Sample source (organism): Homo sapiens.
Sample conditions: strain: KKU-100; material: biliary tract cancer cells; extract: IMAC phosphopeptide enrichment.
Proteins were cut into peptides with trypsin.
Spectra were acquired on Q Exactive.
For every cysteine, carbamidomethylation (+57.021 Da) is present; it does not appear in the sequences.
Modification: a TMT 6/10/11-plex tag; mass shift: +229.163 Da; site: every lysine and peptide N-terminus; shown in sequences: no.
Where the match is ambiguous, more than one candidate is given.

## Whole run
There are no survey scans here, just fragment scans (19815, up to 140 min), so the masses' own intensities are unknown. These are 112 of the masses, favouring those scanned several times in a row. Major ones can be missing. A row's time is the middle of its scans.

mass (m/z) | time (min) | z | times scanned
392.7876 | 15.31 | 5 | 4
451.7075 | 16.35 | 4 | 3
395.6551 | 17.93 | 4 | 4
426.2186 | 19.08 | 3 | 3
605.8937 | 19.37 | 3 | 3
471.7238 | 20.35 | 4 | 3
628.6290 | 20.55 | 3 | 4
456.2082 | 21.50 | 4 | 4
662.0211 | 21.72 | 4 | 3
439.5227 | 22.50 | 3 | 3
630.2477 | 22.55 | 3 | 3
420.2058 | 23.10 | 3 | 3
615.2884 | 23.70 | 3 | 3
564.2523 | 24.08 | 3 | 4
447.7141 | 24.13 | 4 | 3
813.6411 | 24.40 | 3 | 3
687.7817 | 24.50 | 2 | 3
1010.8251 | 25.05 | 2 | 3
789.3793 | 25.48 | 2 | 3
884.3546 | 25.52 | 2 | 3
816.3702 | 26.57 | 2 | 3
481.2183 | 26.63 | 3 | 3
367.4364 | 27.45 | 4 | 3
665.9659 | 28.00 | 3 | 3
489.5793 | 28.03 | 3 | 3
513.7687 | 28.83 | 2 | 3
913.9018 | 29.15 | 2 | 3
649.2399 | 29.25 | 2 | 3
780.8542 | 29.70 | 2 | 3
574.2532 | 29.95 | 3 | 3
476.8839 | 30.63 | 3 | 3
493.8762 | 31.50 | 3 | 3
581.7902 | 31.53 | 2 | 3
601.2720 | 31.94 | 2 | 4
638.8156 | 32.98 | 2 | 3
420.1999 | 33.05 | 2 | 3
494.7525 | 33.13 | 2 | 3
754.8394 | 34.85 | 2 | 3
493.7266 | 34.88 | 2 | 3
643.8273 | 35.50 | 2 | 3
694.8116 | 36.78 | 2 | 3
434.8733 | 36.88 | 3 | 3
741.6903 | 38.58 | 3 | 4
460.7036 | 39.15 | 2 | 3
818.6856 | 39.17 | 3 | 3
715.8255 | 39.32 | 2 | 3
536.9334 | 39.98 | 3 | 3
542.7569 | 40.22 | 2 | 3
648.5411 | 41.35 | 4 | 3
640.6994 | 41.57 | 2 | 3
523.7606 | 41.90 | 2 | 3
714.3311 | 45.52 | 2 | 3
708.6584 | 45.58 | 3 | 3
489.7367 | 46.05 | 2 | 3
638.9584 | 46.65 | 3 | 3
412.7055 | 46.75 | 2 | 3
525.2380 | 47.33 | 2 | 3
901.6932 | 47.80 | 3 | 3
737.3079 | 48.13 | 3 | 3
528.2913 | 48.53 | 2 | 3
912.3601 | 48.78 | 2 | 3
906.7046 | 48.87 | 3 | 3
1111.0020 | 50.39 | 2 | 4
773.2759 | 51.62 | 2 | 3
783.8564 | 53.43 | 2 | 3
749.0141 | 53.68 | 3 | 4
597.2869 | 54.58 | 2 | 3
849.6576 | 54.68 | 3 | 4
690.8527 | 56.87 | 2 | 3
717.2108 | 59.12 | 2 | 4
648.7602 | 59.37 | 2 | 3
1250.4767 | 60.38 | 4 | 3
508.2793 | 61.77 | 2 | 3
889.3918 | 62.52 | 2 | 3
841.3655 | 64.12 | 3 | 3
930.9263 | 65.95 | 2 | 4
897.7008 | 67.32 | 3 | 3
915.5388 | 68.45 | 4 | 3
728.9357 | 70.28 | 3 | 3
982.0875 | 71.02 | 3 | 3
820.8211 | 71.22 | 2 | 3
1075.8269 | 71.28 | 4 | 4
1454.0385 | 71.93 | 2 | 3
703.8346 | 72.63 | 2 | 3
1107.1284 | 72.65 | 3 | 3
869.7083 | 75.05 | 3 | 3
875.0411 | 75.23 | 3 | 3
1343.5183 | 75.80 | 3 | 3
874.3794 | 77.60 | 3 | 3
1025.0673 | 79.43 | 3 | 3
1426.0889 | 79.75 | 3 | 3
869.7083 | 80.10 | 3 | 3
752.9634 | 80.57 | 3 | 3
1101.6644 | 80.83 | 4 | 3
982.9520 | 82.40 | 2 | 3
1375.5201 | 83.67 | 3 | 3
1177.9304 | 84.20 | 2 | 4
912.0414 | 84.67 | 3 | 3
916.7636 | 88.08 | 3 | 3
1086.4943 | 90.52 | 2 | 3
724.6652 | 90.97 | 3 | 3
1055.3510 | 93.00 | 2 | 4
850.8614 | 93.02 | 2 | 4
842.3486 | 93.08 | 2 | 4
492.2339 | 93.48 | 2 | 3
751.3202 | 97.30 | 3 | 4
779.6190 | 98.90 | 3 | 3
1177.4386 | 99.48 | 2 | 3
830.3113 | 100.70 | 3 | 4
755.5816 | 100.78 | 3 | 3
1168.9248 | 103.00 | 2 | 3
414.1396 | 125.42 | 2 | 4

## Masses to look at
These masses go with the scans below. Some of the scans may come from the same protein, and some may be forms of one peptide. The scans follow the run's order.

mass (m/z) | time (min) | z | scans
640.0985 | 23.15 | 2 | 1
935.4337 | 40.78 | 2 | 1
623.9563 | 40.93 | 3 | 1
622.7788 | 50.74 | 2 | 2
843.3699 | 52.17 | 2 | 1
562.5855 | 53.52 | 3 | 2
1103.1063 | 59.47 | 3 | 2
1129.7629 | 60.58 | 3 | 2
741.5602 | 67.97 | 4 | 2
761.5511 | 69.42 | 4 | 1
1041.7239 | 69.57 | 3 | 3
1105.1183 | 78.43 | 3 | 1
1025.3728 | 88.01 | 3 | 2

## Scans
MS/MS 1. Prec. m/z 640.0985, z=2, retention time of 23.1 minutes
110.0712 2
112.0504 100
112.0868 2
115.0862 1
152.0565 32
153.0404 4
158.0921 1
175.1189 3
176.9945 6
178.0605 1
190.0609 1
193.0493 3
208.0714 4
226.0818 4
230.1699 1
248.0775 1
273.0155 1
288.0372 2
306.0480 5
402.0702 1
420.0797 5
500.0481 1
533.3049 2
Ion assignments: no assignments
Sequence: unidentified

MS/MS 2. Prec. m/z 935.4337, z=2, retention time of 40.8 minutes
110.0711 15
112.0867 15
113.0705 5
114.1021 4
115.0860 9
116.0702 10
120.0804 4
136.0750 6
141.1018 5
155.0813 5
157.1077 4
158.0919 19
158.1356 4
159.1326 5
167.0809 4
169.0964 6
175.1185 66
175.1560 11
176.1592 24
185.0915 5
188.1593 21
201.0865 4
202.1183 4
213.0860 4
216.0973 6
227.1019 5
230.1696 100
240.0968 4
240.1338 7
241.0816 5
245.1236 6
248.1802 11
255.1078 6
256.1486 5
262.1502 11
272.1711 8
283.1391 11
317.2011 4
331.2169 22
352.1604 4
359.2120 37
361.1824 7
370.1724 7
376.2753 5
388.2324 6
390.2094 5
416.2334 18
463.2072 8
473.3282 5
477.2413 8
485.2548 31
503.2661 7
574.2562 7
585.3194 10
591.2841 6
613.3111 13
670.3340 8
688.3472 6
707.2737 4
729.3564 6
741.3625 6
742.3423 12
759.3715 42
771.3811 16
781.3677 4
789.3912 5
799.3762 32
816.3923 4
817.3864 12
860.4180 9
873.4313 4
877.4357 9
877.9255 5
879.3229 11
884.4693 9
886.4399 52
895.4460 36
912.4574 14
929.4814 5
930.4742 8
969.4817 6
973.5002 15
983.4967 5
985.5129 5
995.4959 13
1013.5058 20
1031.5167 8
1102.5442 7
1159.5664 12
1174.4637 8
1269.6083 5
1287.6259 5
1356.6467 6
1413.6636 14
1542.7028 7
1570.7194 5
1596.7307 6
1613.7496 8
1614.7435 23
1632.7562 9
Ion assignments:
m/z 175.1185: y1
m/z 262.1502: y2
m/z 390.2094: y3
m/z 477.2413: y4
m/z 591.2841: y5
m/z 759.3715: y7
m/z 860.4180: y8
m/z 973.5002: y9
m/z 1102.5442: y10
m/z 1159.5664: y11
m/z 1287.6259: y12
m/z 359.2120: b1
m/z 416.2334: b2
m/z 157.1077: y1-H2O
m/z 158.0919: y1-NH3
m/z 245.1236: y2-NH3
m/z 574.2562: y5-NH3
m/z 741.3625: y7-H2O
m/z 742.3423: y7-NH3
m/z 1269.6083: y12-H2O
m/z 1356.6467: y13-H3PO4
m/z 1413.6636: y14-H3PO4
m/z 485.2548: b3-H3PO4
m/z 613.3111: b4-H3PO4
m/z 670.3340: b5-H3PO4
m/z 799.3762: b6-H3PO4
m/z 912.4574: b7-H3PO4
m/z 1013.5058: b8-H3PO4
m/z 331.2169: a1
m/z 886.4399: precursor-H3PO4++
m/z 141.1018: internal PA-CO
m/z 169.0964: internal PA
m/z 216.0973: internal SQ
m/z 283.1391: internal PAN
m/z 370.1724: internal PANS
m/z 112.0867: immonium R-NH3
m/z 230.1696: tag ion
Sequence: EGS(ph)QGELTPANSQSR
How sure: firm

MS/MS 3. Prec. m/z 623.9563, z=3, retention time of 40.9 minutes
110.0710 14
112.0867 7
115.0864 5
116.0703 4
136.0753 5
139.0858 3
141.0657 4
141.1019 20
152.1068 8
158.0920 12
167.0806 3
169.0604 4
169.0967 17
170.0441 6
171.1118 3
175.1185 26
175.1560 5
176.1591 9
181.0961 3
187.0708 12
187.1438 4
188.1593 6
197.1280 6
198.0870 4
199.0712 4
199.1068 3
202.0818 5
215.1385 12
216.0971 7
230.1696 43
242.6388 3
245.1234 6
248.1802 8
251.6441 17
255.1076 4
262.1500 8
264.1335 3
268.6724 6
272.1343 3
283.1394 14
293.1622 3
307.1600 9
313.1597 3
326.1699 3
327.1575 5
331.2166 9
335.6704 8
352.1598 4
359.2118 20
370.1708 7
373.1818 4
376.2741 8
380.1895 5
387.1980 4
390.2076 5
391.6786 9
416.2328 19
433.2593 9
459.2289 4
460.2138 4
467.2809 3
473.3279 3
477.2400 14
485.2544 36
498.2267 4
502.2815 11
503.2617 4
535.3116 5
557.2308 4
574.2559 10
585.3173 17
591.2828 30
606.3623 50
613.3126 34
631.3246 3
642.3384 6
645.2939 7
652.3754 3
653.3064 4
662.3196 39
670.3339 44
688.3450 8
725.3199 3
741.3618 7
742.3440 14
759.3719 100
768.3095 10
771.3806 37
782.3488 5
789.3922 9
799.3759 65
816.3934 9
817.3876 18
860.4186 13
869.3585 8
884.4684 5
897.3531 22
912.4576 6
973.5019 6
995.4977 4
The same neutral mass as scan 2, in a different charge state and at about the same time. The peaks in common include that scan's y1, y2, y3, y4, y5, y7, y8 and y9.
Ion assignments:
m/z 175.1185: y1
m/z 262.1500: y2
m/z 390.2076: y3
m/z 477.2400: y4
m/z 591.2828: y5
m/z 662.3196: y6
m/z 759.3719: y7
m/z 380.1895: y7++
m/z 860.4186: y8
m/z 973.5019: y9
m/z 359.2118: b1
m/z 416.2328: b2
m/z 768.3095: b5
m/z 897.3531: b6
m/z 158.0920: y1-NH3
m/z 245.1234: y2-NH3
m/z 373.1818: y3-NH3
m/z 459.2289: y4-H2O
m/z 460.2138: y4-NH3
m/z 574.2559: y5-NH3
m/z 645.2939: y6-NH3
m/z 741.3618: y7-H2O
m/z 742.3440: y7-NH3
m/z 485.2544: b3-H3PO4
m/z 613.3126: b4-H3PO4
m/z 670.3339: b5-H3PO4
m/z 799.3759: b6-H3PO4
m/z 912.4576: b7-H3PO4
m/z 331.2166: a1
m/z 869.3585: a6
m/z 141.1019: internal PA-CO
m/z 169.0604: internal GE-H2O
m/z 169.0967: internal PA
m/z 171.1118: internal TP-CO
m/z 181.0961: internal TP-H2O
m/z 187.0708: internal GE
m/z 187.1438: internal LT-CO
m/z 197.1280: internal LT-H2O
m/z 198.0870: internal SQ-H2O
m/z 199.1068: internal TP
m/z 202.0818: internal NS
m/z 215.1385: internal LT
m/z 216.0971: internal SQ
m/z 283.1394: internal PAN
m/z 370.1708: internal PANS
m/z 498.2267: internal PANSQ
m/z 112.0867: immonium R-NH3
m/z 230.1696: tag ion
Sequence: EGS(ph)QGELTPANSQSR
How sure: firm

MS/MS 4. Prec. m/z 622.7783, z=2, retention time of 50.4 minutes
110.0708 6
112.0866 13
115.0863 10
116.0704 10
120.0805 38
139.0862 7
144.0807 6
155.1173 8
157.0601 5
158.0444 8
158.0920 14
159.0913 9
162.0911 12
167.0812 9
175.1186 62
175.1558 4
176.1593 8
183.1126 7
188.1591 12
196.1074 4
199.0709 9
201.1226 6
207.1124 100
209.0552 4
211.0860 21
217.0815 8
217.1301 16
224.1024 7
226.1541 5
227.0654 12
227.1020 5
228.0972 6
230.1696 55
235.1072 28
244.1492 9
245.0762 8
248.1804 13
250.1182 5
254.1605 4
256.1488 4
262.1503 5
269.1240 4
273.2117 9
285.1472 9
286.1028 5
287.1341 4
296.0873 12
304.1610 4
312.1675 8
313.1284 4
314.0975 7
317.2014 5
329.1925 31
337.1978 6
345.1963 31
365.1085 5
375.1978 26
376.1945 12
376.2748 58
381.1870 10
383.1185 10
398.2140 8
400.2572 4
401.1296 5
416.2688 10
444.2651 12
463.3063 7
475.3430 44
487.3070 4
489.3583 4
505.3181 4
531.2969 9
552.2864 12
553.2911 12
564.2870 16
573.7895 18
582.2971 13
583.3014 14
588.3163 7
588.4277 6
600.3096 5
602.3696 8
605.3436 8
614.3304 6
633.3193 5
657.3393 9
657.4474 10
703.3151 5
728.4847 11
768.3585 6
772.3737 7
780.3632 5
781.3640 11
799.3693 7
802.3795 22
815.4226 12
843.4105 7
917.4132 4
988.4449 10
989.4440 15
Ion assignments:
m/z 175.1186: y1
m/z 304.1610: y2
m/z 345.1963: b1
m/z 444.2651: b2
m/z 531.2969: b3
m/z 588.3163: b4
m/z 158.0920: y1-NH3
m/z 287.1341: y2-NH3
m/z 703.3151: y6-H3PO4
m/z 802.3795: y7-H3PO4
m/z 657.3393: b5-H3PO4
m/z 843.4105: b6-H3PO4
m/z 317.2014: a1
m/z 416.2688: a2
m/z 573.7895: precursor-H3PO4++
m/z 112.0866: immonium R-NH3
m/z 159.0913: immonium W
m/z 230.1696: tag ion
Sequence: DVSGS(ph)WER
How sure: firm

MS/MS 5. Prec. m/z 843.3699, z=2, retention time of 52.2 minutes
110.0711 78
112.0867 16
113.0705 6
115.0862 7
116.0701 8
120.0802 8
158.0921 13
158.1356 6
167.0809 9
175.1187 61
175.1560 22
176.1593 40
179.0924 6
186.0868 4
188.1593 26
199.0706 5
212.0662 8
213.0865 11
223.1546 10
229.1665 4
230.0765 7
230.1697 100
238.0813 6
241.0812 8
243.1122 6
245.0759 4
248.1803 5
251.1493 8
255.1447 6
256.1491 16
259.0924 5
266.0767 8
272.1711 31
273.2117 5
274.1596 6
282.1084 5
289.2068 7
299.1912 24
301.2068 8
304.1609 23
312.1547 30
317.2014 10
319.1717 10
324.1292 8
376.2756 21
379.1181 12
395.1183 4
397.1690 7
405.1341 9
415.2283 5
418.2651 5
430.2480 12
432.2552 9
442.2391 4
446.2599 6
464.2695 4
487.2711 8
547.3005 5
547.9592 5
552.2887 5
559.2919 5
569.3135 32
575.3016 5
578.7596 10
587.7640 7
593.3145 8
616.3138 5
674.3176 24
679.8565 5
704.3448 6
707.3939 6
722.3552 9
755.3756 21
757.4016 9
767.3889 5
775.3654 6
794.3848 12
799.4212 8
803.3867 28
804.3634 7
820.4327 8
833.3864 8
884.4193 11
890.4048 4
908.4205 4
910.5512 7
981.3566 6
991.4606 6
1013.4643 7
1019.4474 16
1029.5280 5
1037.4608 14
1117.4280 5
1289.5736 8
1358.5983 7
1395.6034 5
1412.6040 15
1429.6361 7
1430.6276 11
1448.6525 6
Ion assignments:
m/z 175.1187: y1
m/z 319.1717: y3
m/z 432.2552: y4
m/z 569.3135: y5
m/z 755.3756: y7
m/z 884.4193: y8
m/z 1013.4643: y9
m/z 1289.5736: y11
m/z 397.1690: b1
m/z 1117.4280: b7
m/z 158.0921: y1-NH3
m/z 415.2283: y4-NH3
m/z 552.2887: y5-NH3
m/z 446.2599: b2-H3PO4
m/z 575.3016: b3-H3PO4
m/z 704.3448: b4-H3PO4
m/z 833.3864: b5-H3PO4
m/z 890.4048: b6-H3PO4
m/z 1019.4474: b7-H3PO4
m/z 578.7596: b8-H3PO4++
m/z 794.3848: precursor-H3PO4++
m/z 324.1292: internal GEH
m/z 110.0711: immonium H
m/z 112.0867: immonium R-NH3
m/z 120.0802: immonium F
m/z 230.1697: tag ion
Sequence: S(ph)FEEEGEHLGSR
How sure: firm

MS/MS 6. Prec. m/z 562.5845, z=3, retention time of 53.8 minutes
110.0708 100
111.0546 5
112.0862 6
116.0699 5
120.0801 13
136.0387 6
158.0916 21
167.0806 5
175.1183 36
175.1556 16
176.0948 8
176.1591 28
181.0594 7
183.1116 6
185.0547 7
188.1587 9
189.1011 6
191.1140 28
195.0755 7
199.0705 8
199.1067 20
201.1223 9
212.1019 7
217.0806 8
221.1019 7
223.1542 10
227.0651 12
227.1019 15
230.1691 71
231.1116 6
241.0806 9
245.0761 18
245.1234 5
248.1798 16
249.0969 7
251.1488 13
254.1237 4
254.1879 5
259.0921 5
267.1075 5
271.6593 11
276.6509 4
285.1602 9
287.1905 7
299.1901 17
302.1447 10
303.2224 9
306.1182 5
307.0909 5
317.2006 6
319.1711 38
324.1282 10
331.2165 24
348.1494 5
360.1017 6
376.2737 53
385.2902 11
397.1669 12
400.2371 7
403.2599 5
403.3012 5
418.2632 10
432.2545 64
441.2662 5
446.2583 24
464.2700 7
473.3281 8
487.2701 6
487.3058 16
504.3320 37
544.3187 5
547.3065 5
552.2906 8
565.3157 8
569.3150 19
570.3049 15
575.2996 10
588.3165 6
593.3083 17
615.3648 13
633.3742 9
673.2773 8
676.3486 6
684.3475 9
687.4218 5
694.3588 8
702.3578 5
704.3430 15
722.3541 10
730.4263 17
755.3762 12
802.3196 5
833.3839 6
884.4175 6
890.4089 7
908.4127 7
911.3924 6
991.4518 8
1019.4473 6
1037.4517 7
Same neutral mass as scan 5, at another charge, but 2 min later. Shared peaks include that scan's b1, y1, y3, y4, y5, y7 and y8.
Ion assignments:
m/z 175.1183: y1
m/z 319.1711: y3
m/z 432.2545: y4
m/z 569.3150: y5
m/z 285.1602: y5++
m/z 755.3762: y7
m/z 884.4175: y8
m/z 397.1669: b1
m/z 673.2773: b3
m/z 802.3196: b4
m/z 158.0916: y1-NH3
m/z 245.1234: y2-NH3
m/z 302.1447: y3-NH3
m/z 552.2906: y5-NH3
m/z 446.2583: b2-H3PO4
m/z 575.2996: b3-H3PO4
m/z 704.3430: b4-H3PO4
m/z 833.3839: b5-H3PO4
m/z 890.4089: b6-H3PO4
m/z 1019.4473: b7-H3PO4
m/z 306.1182: internal GEH-H2O
m/z 324.1282: internal GEH
m/z 110.0708: immonium H
m/z 112.0862: immonium R-NH3
m/z 120.0801: immonium F
m/z 230.1691: tag ion
Sequence: S(ph)FEEEGEHLGSR
How sure: firm

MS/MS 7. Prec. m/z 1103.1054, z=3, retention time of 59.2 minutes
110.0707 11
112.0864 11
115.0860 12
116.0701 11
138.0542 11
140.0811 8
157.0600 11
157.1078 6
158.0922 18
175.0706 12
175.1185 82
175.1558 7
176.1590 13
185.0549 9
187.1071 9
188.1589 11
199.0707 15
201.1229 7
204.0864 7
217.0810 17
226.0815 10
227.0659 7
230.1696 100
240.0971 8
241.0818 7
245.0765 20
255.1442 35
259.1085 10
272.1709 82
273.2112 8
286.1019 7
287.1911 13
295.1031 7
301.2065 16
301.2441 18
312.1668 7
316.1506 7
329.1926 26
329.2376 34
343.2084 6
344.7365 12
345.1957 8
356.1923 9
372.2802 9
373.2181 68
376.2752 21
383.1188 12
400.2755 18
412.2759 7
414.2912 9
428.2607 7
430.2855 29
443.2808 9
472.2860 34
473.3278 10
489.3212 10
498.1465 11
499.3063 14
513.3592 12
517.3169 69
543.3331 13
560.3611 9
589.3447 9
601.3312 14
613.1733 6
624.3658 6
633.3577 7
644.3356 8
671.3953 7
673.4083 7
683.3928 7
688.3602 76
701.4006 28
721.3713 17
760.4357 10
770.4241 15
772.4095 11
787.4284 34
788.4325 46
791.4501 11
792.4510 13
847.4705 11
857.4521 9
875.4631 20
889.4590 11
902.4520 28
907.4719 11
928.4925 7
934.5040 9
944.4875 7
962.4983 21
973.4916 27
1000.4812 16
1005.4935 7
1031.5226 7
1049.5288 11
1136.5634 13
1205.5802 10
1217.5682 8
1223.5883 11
Ion assignments:
m/z 175.1185: y1
m/z 272.1709: y2
m/z 373.2181: y3
m/z 472.2860: y4
m/z 601.3312: y5
m/z 688.3602: y6
m/z 787.4284: y7
m/z 902.4520: y8
m/z 973.4916: y9
m/z 1217.5682: y11
m/z 329.2376: b1
m/z 430.2855: b2
m/z 517.3169: b3
m/z 701.4006: b5
m/z 788.4325: b6
m/z 875.4631: b7
m/z 962.4983: b8
m/z 1049.5288: b9
m/z 1136.5634: b10
m/z 1223.5883: b11
m/z 157.1078: y1-H2O
m/z 158.0922: y1-NH3
m/z 255.1442: y2-NH3
m/z 356.1923: y3-NH3
m/z 412.2759: b2-H2O
m/z 499.3063: b3-H2O
m/z 683.3928: b5-H2O
m/z 770.4241: b6-H2O
m/z 857.4521: b7-H2O
m/z 944.4875: b8-H2O
m/z 1031.5226: b9-H2O
m/z 1205.5802: b11-H2O
m/z 301.2441: a1
m/z 489.3212: a3
m/z 673.4083: a5
m/z 760.4357: a6
m/z 847.4705: a7
m/z 934.5040: a8
m/z 157.0600: internal SS-H2O
m/z 175.0706: internal SS
m/z 187.1071: internal VS
m/z 199.0707: internal SE-H2O
m/z 201.1229: internal VT
m/z 217.0810: internal SE
m/z 227.0659: internal DE-H2O
m/z 245.0765: internal DE
m/z 316.1506: internal VSE
m/z 112.0864: immonium R-NH3
m/z 230.1696: tag ion
Sequence: VTSPSSSSSSSSSDS(ph)ES(ph)DDEADVSEVTPR
How sure: speculative
Other possibilities: VTSPSSSSSSSSS(ph)DS(ph)ESDDEADVSEVTPR - speculative; VTSPSSSSSSSSS(ph)DSES(ph)DDEADVSEVTPR - speculative; VTSPSSSSSSSS(ph)S(ph)DSESDDEADVSEVTPR - speculative
Too few site-determining ions to place the modification firmly.

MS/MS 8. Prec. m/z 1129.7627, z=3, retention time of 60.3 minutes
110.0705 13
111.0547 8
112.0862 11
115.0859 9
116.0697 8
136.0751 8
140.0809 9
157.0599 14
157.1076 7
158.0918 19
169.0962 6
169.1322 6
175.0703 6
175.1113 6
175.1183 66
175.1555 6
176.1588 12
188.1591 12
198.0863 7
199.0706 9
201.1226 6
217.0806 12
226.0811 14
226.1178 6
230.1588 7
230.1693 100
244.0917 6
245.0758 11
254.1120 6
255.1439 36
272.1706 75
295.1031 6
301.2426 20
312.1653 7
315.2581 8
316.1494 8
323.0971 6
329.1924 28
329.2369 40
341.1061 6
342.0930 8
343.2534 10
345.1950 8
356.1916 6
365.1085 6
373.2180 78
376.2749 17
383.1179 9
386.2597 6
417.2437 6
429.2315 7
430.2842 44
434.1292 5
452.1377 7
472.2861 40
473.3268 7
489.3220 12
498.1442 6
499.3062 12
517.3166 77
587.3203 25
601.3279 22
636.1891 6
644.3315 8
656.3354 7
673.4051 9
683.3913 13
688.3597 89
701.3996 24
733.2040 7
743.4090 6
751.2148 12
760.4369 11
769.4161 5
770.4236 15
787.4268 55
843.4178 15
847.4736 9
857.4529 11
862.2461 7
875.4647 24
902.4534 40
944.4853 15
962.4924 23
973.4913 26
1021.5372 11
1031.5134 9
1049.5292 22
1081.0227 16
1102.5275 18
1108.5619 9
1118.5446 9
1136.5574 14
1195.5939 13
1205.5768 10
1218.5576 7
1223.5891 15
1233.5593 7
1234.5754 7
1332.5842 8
Ion assignments:
m/z 175.1183: y1
m/z 272.1706: y2
m/z 373.2180: y3
m/z 472.2861: y4
m/z 601.3279: y5
m/z 688.3597: y6
m/z 787.4268: y7
m/z 902.4534: y8
m/z 973.4913: y9
m/z 1102.5275: y10
m/z 1332.5842: y12
m/z 329.2369: b1
m/z 430.2842: b2
m/z 517.3166: b3
m/z 701.3996: b5
m/z 875.4647: b7
m/z 962.4924: b8
m/z 1049.5292: b9
m/z 1136.5574: b10
m/z 1223.5891: b11
m/z 157.1076: y1-H2O
m/z 158.0918: y1-NH3
m/z 255.1439: y2-NH3
m/z 356.1916: y3-NH3
m/z 769.4161: y7-H2O
m/z 499.3062: b3-H2O
m/z 683.3913: b5-H2O
m/z 770.4236: b6-H2O
m/z 857.4529: b7-H2O
m/z 944.4853: b8-H2O
m/z 1031.5134: b9-H2O
m/z 1118.5446: b10-H2O
m/z 1205.5768: b11-H2O
m/z 301.2426: a1
m/z 489.3220: a3
m/z 673.4051: a5
m/z 847.4736: a7
m/z 1021.5372: a9
m/z 1108.5619: a10
m/z 1195.5939: a11
m/z 157.0599: internal SS-H2O
m/z 175.0703: internal SS
m/z 199.0706: internal SE-H2O
m/z 201.1226: internal VT
m/z 217.0806: internal SE
m/z 245.0758: internal DE
m/z 316.1494: internal VSE
m/z 112.0862: immonium R-NH3
m/z 230.1693: tag ion
Sequence: VTSPSSSSSSSSS(ph)DS(ph)ES(ph)DDEADVSEVTPR
How sure: tentative
Other possibilities: VTSPSSSSSSSS(ph)SDS(ph)ES(ph)DDEADVSEVTPR - speculative; VTSPSSSSSSSS(ph)S(ph)DSES(ph)DDEADVSEVTPR - speculative; VTSPSSSSSSSS(ph)S(ph)DS(ph)ESDDEADVSEVTPR - speculative
Too few site-determining ions to place the modification firmly.

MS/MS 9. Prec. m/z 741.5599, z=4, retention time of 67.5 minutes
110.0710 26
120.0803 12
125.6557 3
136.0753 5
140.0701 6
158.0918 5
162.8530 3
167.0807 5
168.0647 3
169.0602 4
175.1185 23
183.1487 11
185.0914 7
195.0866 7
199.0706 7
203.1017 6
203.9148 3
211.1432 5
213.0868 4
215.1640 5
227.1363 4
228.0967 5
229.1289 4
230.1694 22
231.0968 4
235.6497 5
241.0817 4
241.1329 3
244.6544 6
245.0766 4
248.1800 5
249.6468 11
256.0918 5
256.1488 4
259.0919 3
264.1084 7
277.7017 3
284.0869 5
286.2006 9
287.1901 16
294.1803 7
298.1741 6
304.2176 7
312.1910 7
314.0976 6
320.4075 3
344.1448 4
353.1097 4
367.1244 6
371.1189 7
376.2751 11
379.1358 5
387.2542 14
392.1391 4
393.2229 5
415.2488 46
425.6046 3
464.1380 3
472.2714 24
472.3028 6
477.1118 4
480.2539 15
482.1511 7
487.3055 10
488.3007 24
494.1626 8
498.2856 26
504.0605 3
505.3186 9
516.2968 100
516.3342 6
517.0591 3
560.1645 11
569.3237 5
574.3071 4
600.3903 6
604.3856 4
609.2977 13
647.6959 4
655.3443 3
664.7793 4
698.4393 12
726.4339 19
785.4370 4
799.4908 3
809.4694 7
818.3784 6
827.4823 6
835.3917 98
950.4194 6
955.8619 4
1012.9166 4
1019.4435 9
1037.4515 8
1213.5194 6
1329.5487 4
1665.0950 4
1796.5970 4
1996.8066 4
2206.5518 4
Ion assignments:
m/z 175.1185: y1
m/z 393.2229: y3
m/z 480.2539: y4
m/z 609.2977: y5
m/z 835.3917: y7
m/z 950.4194: y8
m/z 287.1901: b1
m/z 415.2488: b2
m/z 516.2968: b3
m/z 726.4339: b5
m/z 827.4823: b6
m/z 158.0918: y1-NH3
m/z 229.1289: y2-NH3
m/z 1019.4435: y9-H3PO4
m/z 1213.5194: y11-H3PO4
m/z 664.7793: y12-H3PO4++
m/z 498.2856: b3-H2O
m/z 809.4694: b6-H2O
m/z 387.2542: a2
m/z 488.3007: a3
m/z 698.4393: a5
m/z 799.4908: a6
m/z 183.1487: internal PL-CO
m/z 185.0914: internal DP-CO
m/z 195.0866: internal GH
m/z 203.1017: internal TE-CO
m/z 211.1432: internal PL
m/z 213.0868: internal DP
m/z 231.0968: internal TE
m/z 241.0817: internal EE-H2O
m/z 245.0766: internal ED
m/z 259.0919: internal EE
m/z 294.1803: internal TPL-H2O
m/z 312.1910: internal TPL
m/z 344.1448: internal DLD
m/z 477.1118: internal DGHS(ph)
m/z 110.0710: immonium H
m/z 120.0803: immonium F
m/z 230.1694: tag ion
Sequence: GQTPLTEGS(ph)EDLDGHS(ph)DPEESFAR
How sure: good

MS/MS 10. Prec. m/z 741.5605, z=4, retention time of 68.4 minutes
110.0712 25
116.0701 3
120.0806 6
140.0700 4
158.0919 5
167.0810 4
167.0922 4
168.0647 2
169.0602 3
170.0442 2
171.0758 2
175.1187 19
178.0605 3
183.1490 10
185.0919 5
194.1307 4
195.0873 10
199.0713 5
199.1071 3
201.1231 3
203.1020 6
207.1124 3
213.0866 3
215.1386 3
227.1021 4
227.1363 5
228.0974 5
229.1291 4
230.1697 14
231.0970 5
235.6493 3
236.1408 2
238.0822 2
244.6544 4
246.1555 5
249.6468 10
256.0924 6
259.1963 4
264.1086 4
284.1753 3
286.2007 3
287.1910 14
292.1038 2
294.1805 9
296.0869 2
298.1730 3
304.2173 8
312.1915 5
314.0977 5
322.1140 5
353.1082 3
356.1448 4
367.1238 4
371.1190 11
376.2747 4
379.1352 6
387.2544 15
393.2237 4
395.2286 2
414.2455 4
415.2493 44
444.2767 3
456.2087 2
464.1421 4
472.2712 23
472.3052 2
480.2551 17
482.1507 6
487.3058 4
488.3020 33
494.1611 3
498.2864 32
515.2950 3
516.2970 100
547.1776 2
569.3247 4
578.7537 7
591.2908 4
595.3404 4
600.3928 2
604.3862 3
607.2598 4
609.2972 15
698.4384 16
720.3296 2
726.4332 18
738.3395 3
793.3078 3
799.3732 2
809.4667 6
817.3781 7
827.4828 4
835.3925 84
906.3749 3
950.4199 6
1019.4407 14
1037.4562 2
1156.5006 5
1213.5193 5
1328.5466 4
Same precursor as scan 9. Shared peaks include scan 9's b5, b6, y1, y3, y4, y5, y7 and y8.
Ion assignments:
m/z 175.1187: y1
m/z 246.1555: y2
m/z 393.2237: y3
m/z 480.2551: y4
m/z 609.2972: y5
m/z 738.3395: y6
m/z 835.3925: y7
m/z 950.4199: y8
m/z 287.1910: b1
m/z 415.2493: b2
m/z 516.2970: b3
m/z 726.4332: b5
m/z 827.4828: b6
m/z 158.0919: y1-NH3
m/z 229.1291: y2-NH3
m/z 591.2908: y5-H2O
m/z 720.3296: y6-H2O
m/z 817.3781: y7-H2O
m/z 1019.4407: y9-H3PO4
m/z 1156.5006: y10-H3PO4
m/z 578.7537: y10-H3PO4++
m/z 1213.5193: y11-H3PO4
m/z 607.2598: y11-H3PO4++
m/z 1328.5466: y12-H3PO4
m/z 498.2864: b3-H2O
m/z 595.3404: b4-H2O
m/z 809.4667: b6-H2O
m/z 259.1963: a1
m/z 387.2544: a2
m/z 488.3020: a3
m/z 698.4384: a5
m/z 167.0922: internal GH-CO
m/z 185.0919: internal DP-CO
m/z 195.0873: internal GH
m/z 199.1071: internal TP
m/z 203.1020: internal TE-CO
m/z 213.0866: internal DP
m/z 215.1386: internal LT
m/z 227.1021: internal PE
m/z 231.0970: internal TE
m/z 294.1805: internal TPL-H2O
m/z 312.1915: internal TPL
m/z 356.1448: internal PEE
m/z 110.0712: immonium H
m/z 120.0806: immonium F
m/z 230.1697: tag ion
Sequence: GQTPLTEGS(ph)EDLDGHS(ph)DPEESFAR
How sure: good

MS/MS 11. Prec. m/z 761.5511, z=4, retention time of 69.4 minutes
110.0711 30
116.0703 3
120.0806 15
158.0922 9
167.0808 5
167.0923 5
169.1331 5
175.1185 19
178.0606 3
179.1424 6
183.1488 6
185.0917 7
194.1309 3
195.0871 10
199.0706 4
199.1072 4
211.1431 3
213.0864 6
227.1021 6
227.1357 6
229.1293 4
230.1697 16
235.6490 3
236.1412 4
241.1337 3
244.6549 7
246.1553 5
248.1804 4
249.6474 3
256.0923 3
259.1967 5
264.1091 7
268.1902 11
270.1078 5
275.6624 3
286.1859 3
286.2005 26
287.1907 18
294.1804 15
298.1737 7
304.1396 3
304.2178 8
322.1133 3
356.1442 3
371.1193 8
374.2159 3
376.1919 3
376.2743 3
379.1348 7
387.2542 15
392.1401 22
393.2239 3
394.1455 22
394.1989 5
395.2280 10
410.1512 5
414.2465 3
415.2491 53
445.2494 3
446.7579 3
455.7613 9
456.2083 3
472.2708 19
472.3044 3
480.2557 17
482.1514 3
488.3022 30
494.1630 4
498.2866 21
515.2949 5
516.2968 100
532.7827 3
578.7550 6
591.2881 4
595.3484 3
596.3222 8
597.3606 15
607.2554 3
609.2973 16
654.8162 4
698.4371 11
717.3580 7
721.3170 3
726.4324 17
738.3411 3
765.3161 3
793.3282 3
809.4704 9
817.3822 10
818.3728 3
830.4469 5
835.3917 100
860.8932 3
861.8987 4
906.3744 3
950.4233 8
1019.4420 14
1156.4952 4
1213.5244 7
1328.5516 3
Relative to scan 10, this peptide measures about 79.96 Da heavier. The peaks in common include that scan's y1, y2, y3, y4, y5, y6, y7 and y8.
Ion assignments:
m/z 175.1185: y1
m/z 246.1553: y2
m/z 393.2239: y3
m/z 480.2557: y4
m/z 609.2973: y5
m/z 738.3411: y6
m/z 835.3917: y7
m/z 950.4233: y8
m/z 287.1907: b1
m/z 415.2491: b2
m/z 516.2968: b3
m/z 726.4324: b5
m/z 158.0922: y1-NH3
m/z 229.1293: y2-NH3
m/z 591.2881: y5-H2O
m/z 721.3170: y6-NH3
m/z 817.3822: y7-H2O
m/z 818.3728: y7-NH3
m/z 1019.4420: y9-H3PO4
m/z 1156.4952: y10-H3PO4
m/z 578.7550: y10-H3PO4++
m/z 1213.5244: y11-H3PO4
m/z 1328.5516: y12-H3PO4
m/z 498.2866: b3-H2O
m/z 596.3222: b4-NH3
m/z 809.4704: b6-H3PO4
m/z 259.1967: a1
m/z 387.2542: a2
m/z 488.3022: a3
m/z 698.4371: a5
m/z 167.0923: internal GH-CO
m/z 183.1488: internal PL-CO
m/z 185.0917: internal DP-CO
m/z 195.0871: internal GH
m/z 199.1072: internal TP
m/z 211.1431: internal PL
m/z 213.0864: internal DP
m/z 227.1021: internal PE
m/z 356.1442: internal PEE
m/z 110.0711: immonium H
m/z 120.0806: immonium F
m/z 230.1697: tag ion
Sequence: GQTPLT(ph)EGS(ph)EDLDGHS(ph)DPEESFAR
How sure: good

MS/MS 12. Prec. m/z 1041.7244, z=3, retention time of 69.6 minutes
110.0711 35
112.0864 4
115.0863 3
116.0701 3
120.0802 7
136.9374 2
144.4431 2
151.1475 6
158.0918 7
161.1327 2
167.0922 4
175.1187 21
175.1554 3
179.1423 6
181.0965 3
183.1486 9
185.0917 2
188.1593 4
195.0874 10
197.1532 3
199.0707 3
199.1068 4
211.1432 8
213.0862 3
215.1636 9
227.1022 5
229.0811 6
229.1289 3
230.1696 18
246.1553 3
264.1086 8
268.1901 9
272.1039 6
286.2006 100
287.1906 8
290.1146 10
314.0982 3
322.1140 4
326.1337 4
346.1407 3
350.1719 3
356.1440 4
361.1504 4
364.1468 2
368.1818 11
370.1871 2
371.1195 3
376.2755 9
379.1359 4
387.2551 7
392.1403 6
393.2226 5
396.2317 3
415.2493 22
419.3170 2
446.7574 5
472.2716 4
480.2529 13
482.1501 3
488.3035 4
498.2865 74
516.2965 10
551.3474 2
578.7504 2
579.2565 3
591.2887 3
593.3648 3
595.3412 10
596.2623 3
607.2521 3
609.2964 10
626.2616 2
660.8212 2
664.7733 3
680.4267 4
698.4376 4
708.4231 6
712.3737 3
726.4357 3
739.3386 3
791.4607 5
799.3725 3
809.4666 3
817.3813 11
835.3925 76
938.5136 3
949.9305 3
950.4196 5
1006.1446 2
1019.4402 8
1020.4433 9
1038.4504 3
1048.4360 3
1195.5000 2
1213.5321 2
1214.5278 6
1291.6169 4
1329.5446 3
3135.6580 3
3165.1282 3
Ion assignments: no assignments
Sequence: unassigned

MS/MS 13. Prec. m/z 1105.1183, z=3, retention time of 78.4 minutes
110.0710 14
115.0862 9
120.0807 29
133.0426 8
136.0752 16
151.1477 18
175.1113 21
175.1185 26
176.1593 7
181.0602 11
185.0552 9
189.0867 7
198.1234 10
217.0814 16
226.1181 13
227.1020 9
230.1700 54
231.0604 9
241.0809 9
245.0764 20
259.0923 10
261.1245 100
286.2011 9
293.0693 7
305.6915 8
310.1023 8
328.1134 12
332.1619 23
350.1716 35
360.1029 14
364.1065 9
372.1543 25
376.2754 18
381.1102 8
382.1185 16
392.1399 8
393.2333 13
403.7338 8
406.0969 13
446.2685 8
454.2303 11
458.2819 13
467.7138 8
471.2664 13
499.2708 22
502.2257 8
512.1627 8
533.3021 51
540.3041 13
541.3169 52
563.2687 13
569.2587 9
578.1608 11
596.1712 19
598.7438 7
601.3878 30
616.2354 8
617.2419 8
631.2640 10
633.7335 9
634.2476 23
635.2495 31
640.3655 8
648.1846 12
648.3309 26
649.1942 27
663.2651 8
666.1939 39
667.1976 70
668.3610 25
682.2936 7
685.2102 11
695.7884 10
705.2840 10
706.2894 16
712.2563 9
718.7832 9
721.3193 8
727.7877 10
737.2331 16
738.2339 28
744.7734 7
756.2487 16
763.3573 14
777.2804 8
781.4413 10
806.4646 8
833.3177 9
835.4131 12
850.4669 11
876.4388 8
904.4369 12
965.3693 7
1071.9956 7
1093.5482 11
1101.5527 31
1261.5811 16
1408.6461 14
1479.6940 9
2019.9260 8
Ion assignments:
m/z 175.1185: y1
m/z 446.2685: y4
m/z 533.3021: y5
m/z 648.3309: y6
m/z 763.3573: y7
m/z 876.4388: y8
m/z 1101.5527: y10
m/z 1261.5811: y11
m/z 1408.6461: y12
m/z 1479.6940: y13
m/z 563.2687: b3
m/z 499.2708: b3-CH4SO
m/z 712.2563: b10-H3PO4++
m/z 833.3177: b12-H3PO4++
m/z 110.0710: immonium H
m/z 120.0807: immonium F
m/z 133.0426: immonium C(cam)
m/z 230.1700: tag ion
Sequence: AM(ox)DNHS(ph)DS(ph)EEELAAFCPQLDDSTVAR
How sure: firm

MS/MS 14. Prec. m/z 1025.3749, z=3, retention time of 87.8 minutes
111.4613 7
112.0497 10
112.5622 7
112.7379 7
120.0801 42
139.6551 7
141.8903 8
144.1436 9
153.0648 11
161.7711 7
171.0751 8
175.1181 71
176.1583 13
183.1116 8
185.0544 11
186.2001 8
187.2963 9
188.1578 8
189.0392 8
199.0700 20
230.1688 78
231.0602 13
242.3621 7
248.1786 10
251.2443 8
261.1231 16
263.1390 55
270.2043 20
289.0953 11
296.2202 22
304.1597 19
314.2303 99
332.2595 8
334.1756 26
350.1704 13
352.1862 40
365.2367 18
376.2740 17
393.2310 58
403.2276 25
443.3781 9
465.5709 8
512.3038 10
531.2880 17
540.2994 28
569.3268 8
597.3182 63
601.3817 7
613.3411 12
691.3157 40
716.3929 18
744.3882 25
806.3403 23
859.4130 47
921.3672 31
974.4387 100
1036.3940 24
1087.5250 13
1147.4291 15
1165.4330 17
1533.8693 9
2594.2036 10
Ion assignments:
m/z 175.1181: y1
m/z 304.1597: y2
m/z 403.2276: y3
m/z 531.2880: y4
m/z 691.3157: y5
m/z 806.3403: y6
m/z 921.3672: y7
m/z 1036.3940: y8
m/z 1165.4330: y9
m/z 393.2310: b1
m/z 540.2994: b2
m/z 597.3182: b3
m/z 744.3882: b4
m/z 859.4130: b5
m/z 974.4387: b6
m/z 1087.5250: b7
m/z 1147.4291: y9-H2O
m/z 365.2367: a1
m/z 512.3038: a2
m/z 569.3268: a3
m/z 716.3929: a4
m/z 231.0602: internal DD
m/z 289.0953: internal CQ
m/z 120.0801: immonium F
m/z 230.1688: tag ion
Sequence: YFGFDDLS(ph)ES(ph)EDDEDDDCQVER
How sure: firm

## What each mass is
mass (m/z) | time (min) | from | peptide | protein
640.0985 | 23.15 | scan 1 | unknown | -
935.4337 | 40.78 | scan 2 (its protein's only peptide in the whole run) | EGS(ph)QGELTPANSQSR | GPS1 (rests on one peptide)
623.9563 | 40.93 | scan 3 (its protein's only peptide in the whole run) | EGS(ph)QGELTPANSQSR | GPS1 (rests on one peptide)
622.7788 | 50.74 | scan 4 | DVSGS(ph)WER | RETREG3
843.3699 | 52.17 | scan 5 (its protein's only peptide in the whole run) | S(ph)FEEEGEHLGSR | OSBPL1A (rests on one peptide)
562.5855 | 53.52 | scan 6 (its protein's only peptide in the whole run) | S(ph)FEEEGEHLGSR | OSBPL1A (rests on one peptide)
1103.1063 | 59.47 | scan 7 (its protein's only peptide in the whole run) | VTSPSSSSSSSSSDS(ph)ES(ph)DDEADVSEVTPR (only a guess) | NDUFV3, if the peptide is right (rests on one peptide)
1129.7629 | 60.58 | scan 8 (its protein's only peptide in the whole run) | VTSPSSSSSSSSS(ph)DS(ph)ES(ph)DDEADVSEVTPR (site uncertain) | NDUFV3 (rests on one peptide)
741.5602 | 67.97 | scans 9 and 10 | GQTPLTEGS(ph)EDLDGHS(ph)DPEESFAR | RETREG3
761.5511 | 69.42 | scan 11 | GQTPLT(ph)EGS(ph)EDLDGHS(ph)DPEESFAR | RETREG3
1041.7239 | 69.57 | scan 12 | unknown | -
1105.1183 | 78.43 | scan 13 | AM(ox)DNHS(ph)DS(ph)EEELAAFCPQLDDSTVAR | RETREG3
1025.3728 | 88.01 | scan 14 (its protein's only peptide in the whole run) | YFGFDDLS(ph)ES(ph)EDDEDDDCQVER | WAPL (rests on one peptide)

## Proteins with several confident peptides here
- Scans 4, 9, 10, 11 and 13: 3 peptides of Reticulophagy regulator 3 (RETREG3, Q86VR2). These scans cover residues 24-31, 253-278 and 305-328 of its 466 residues.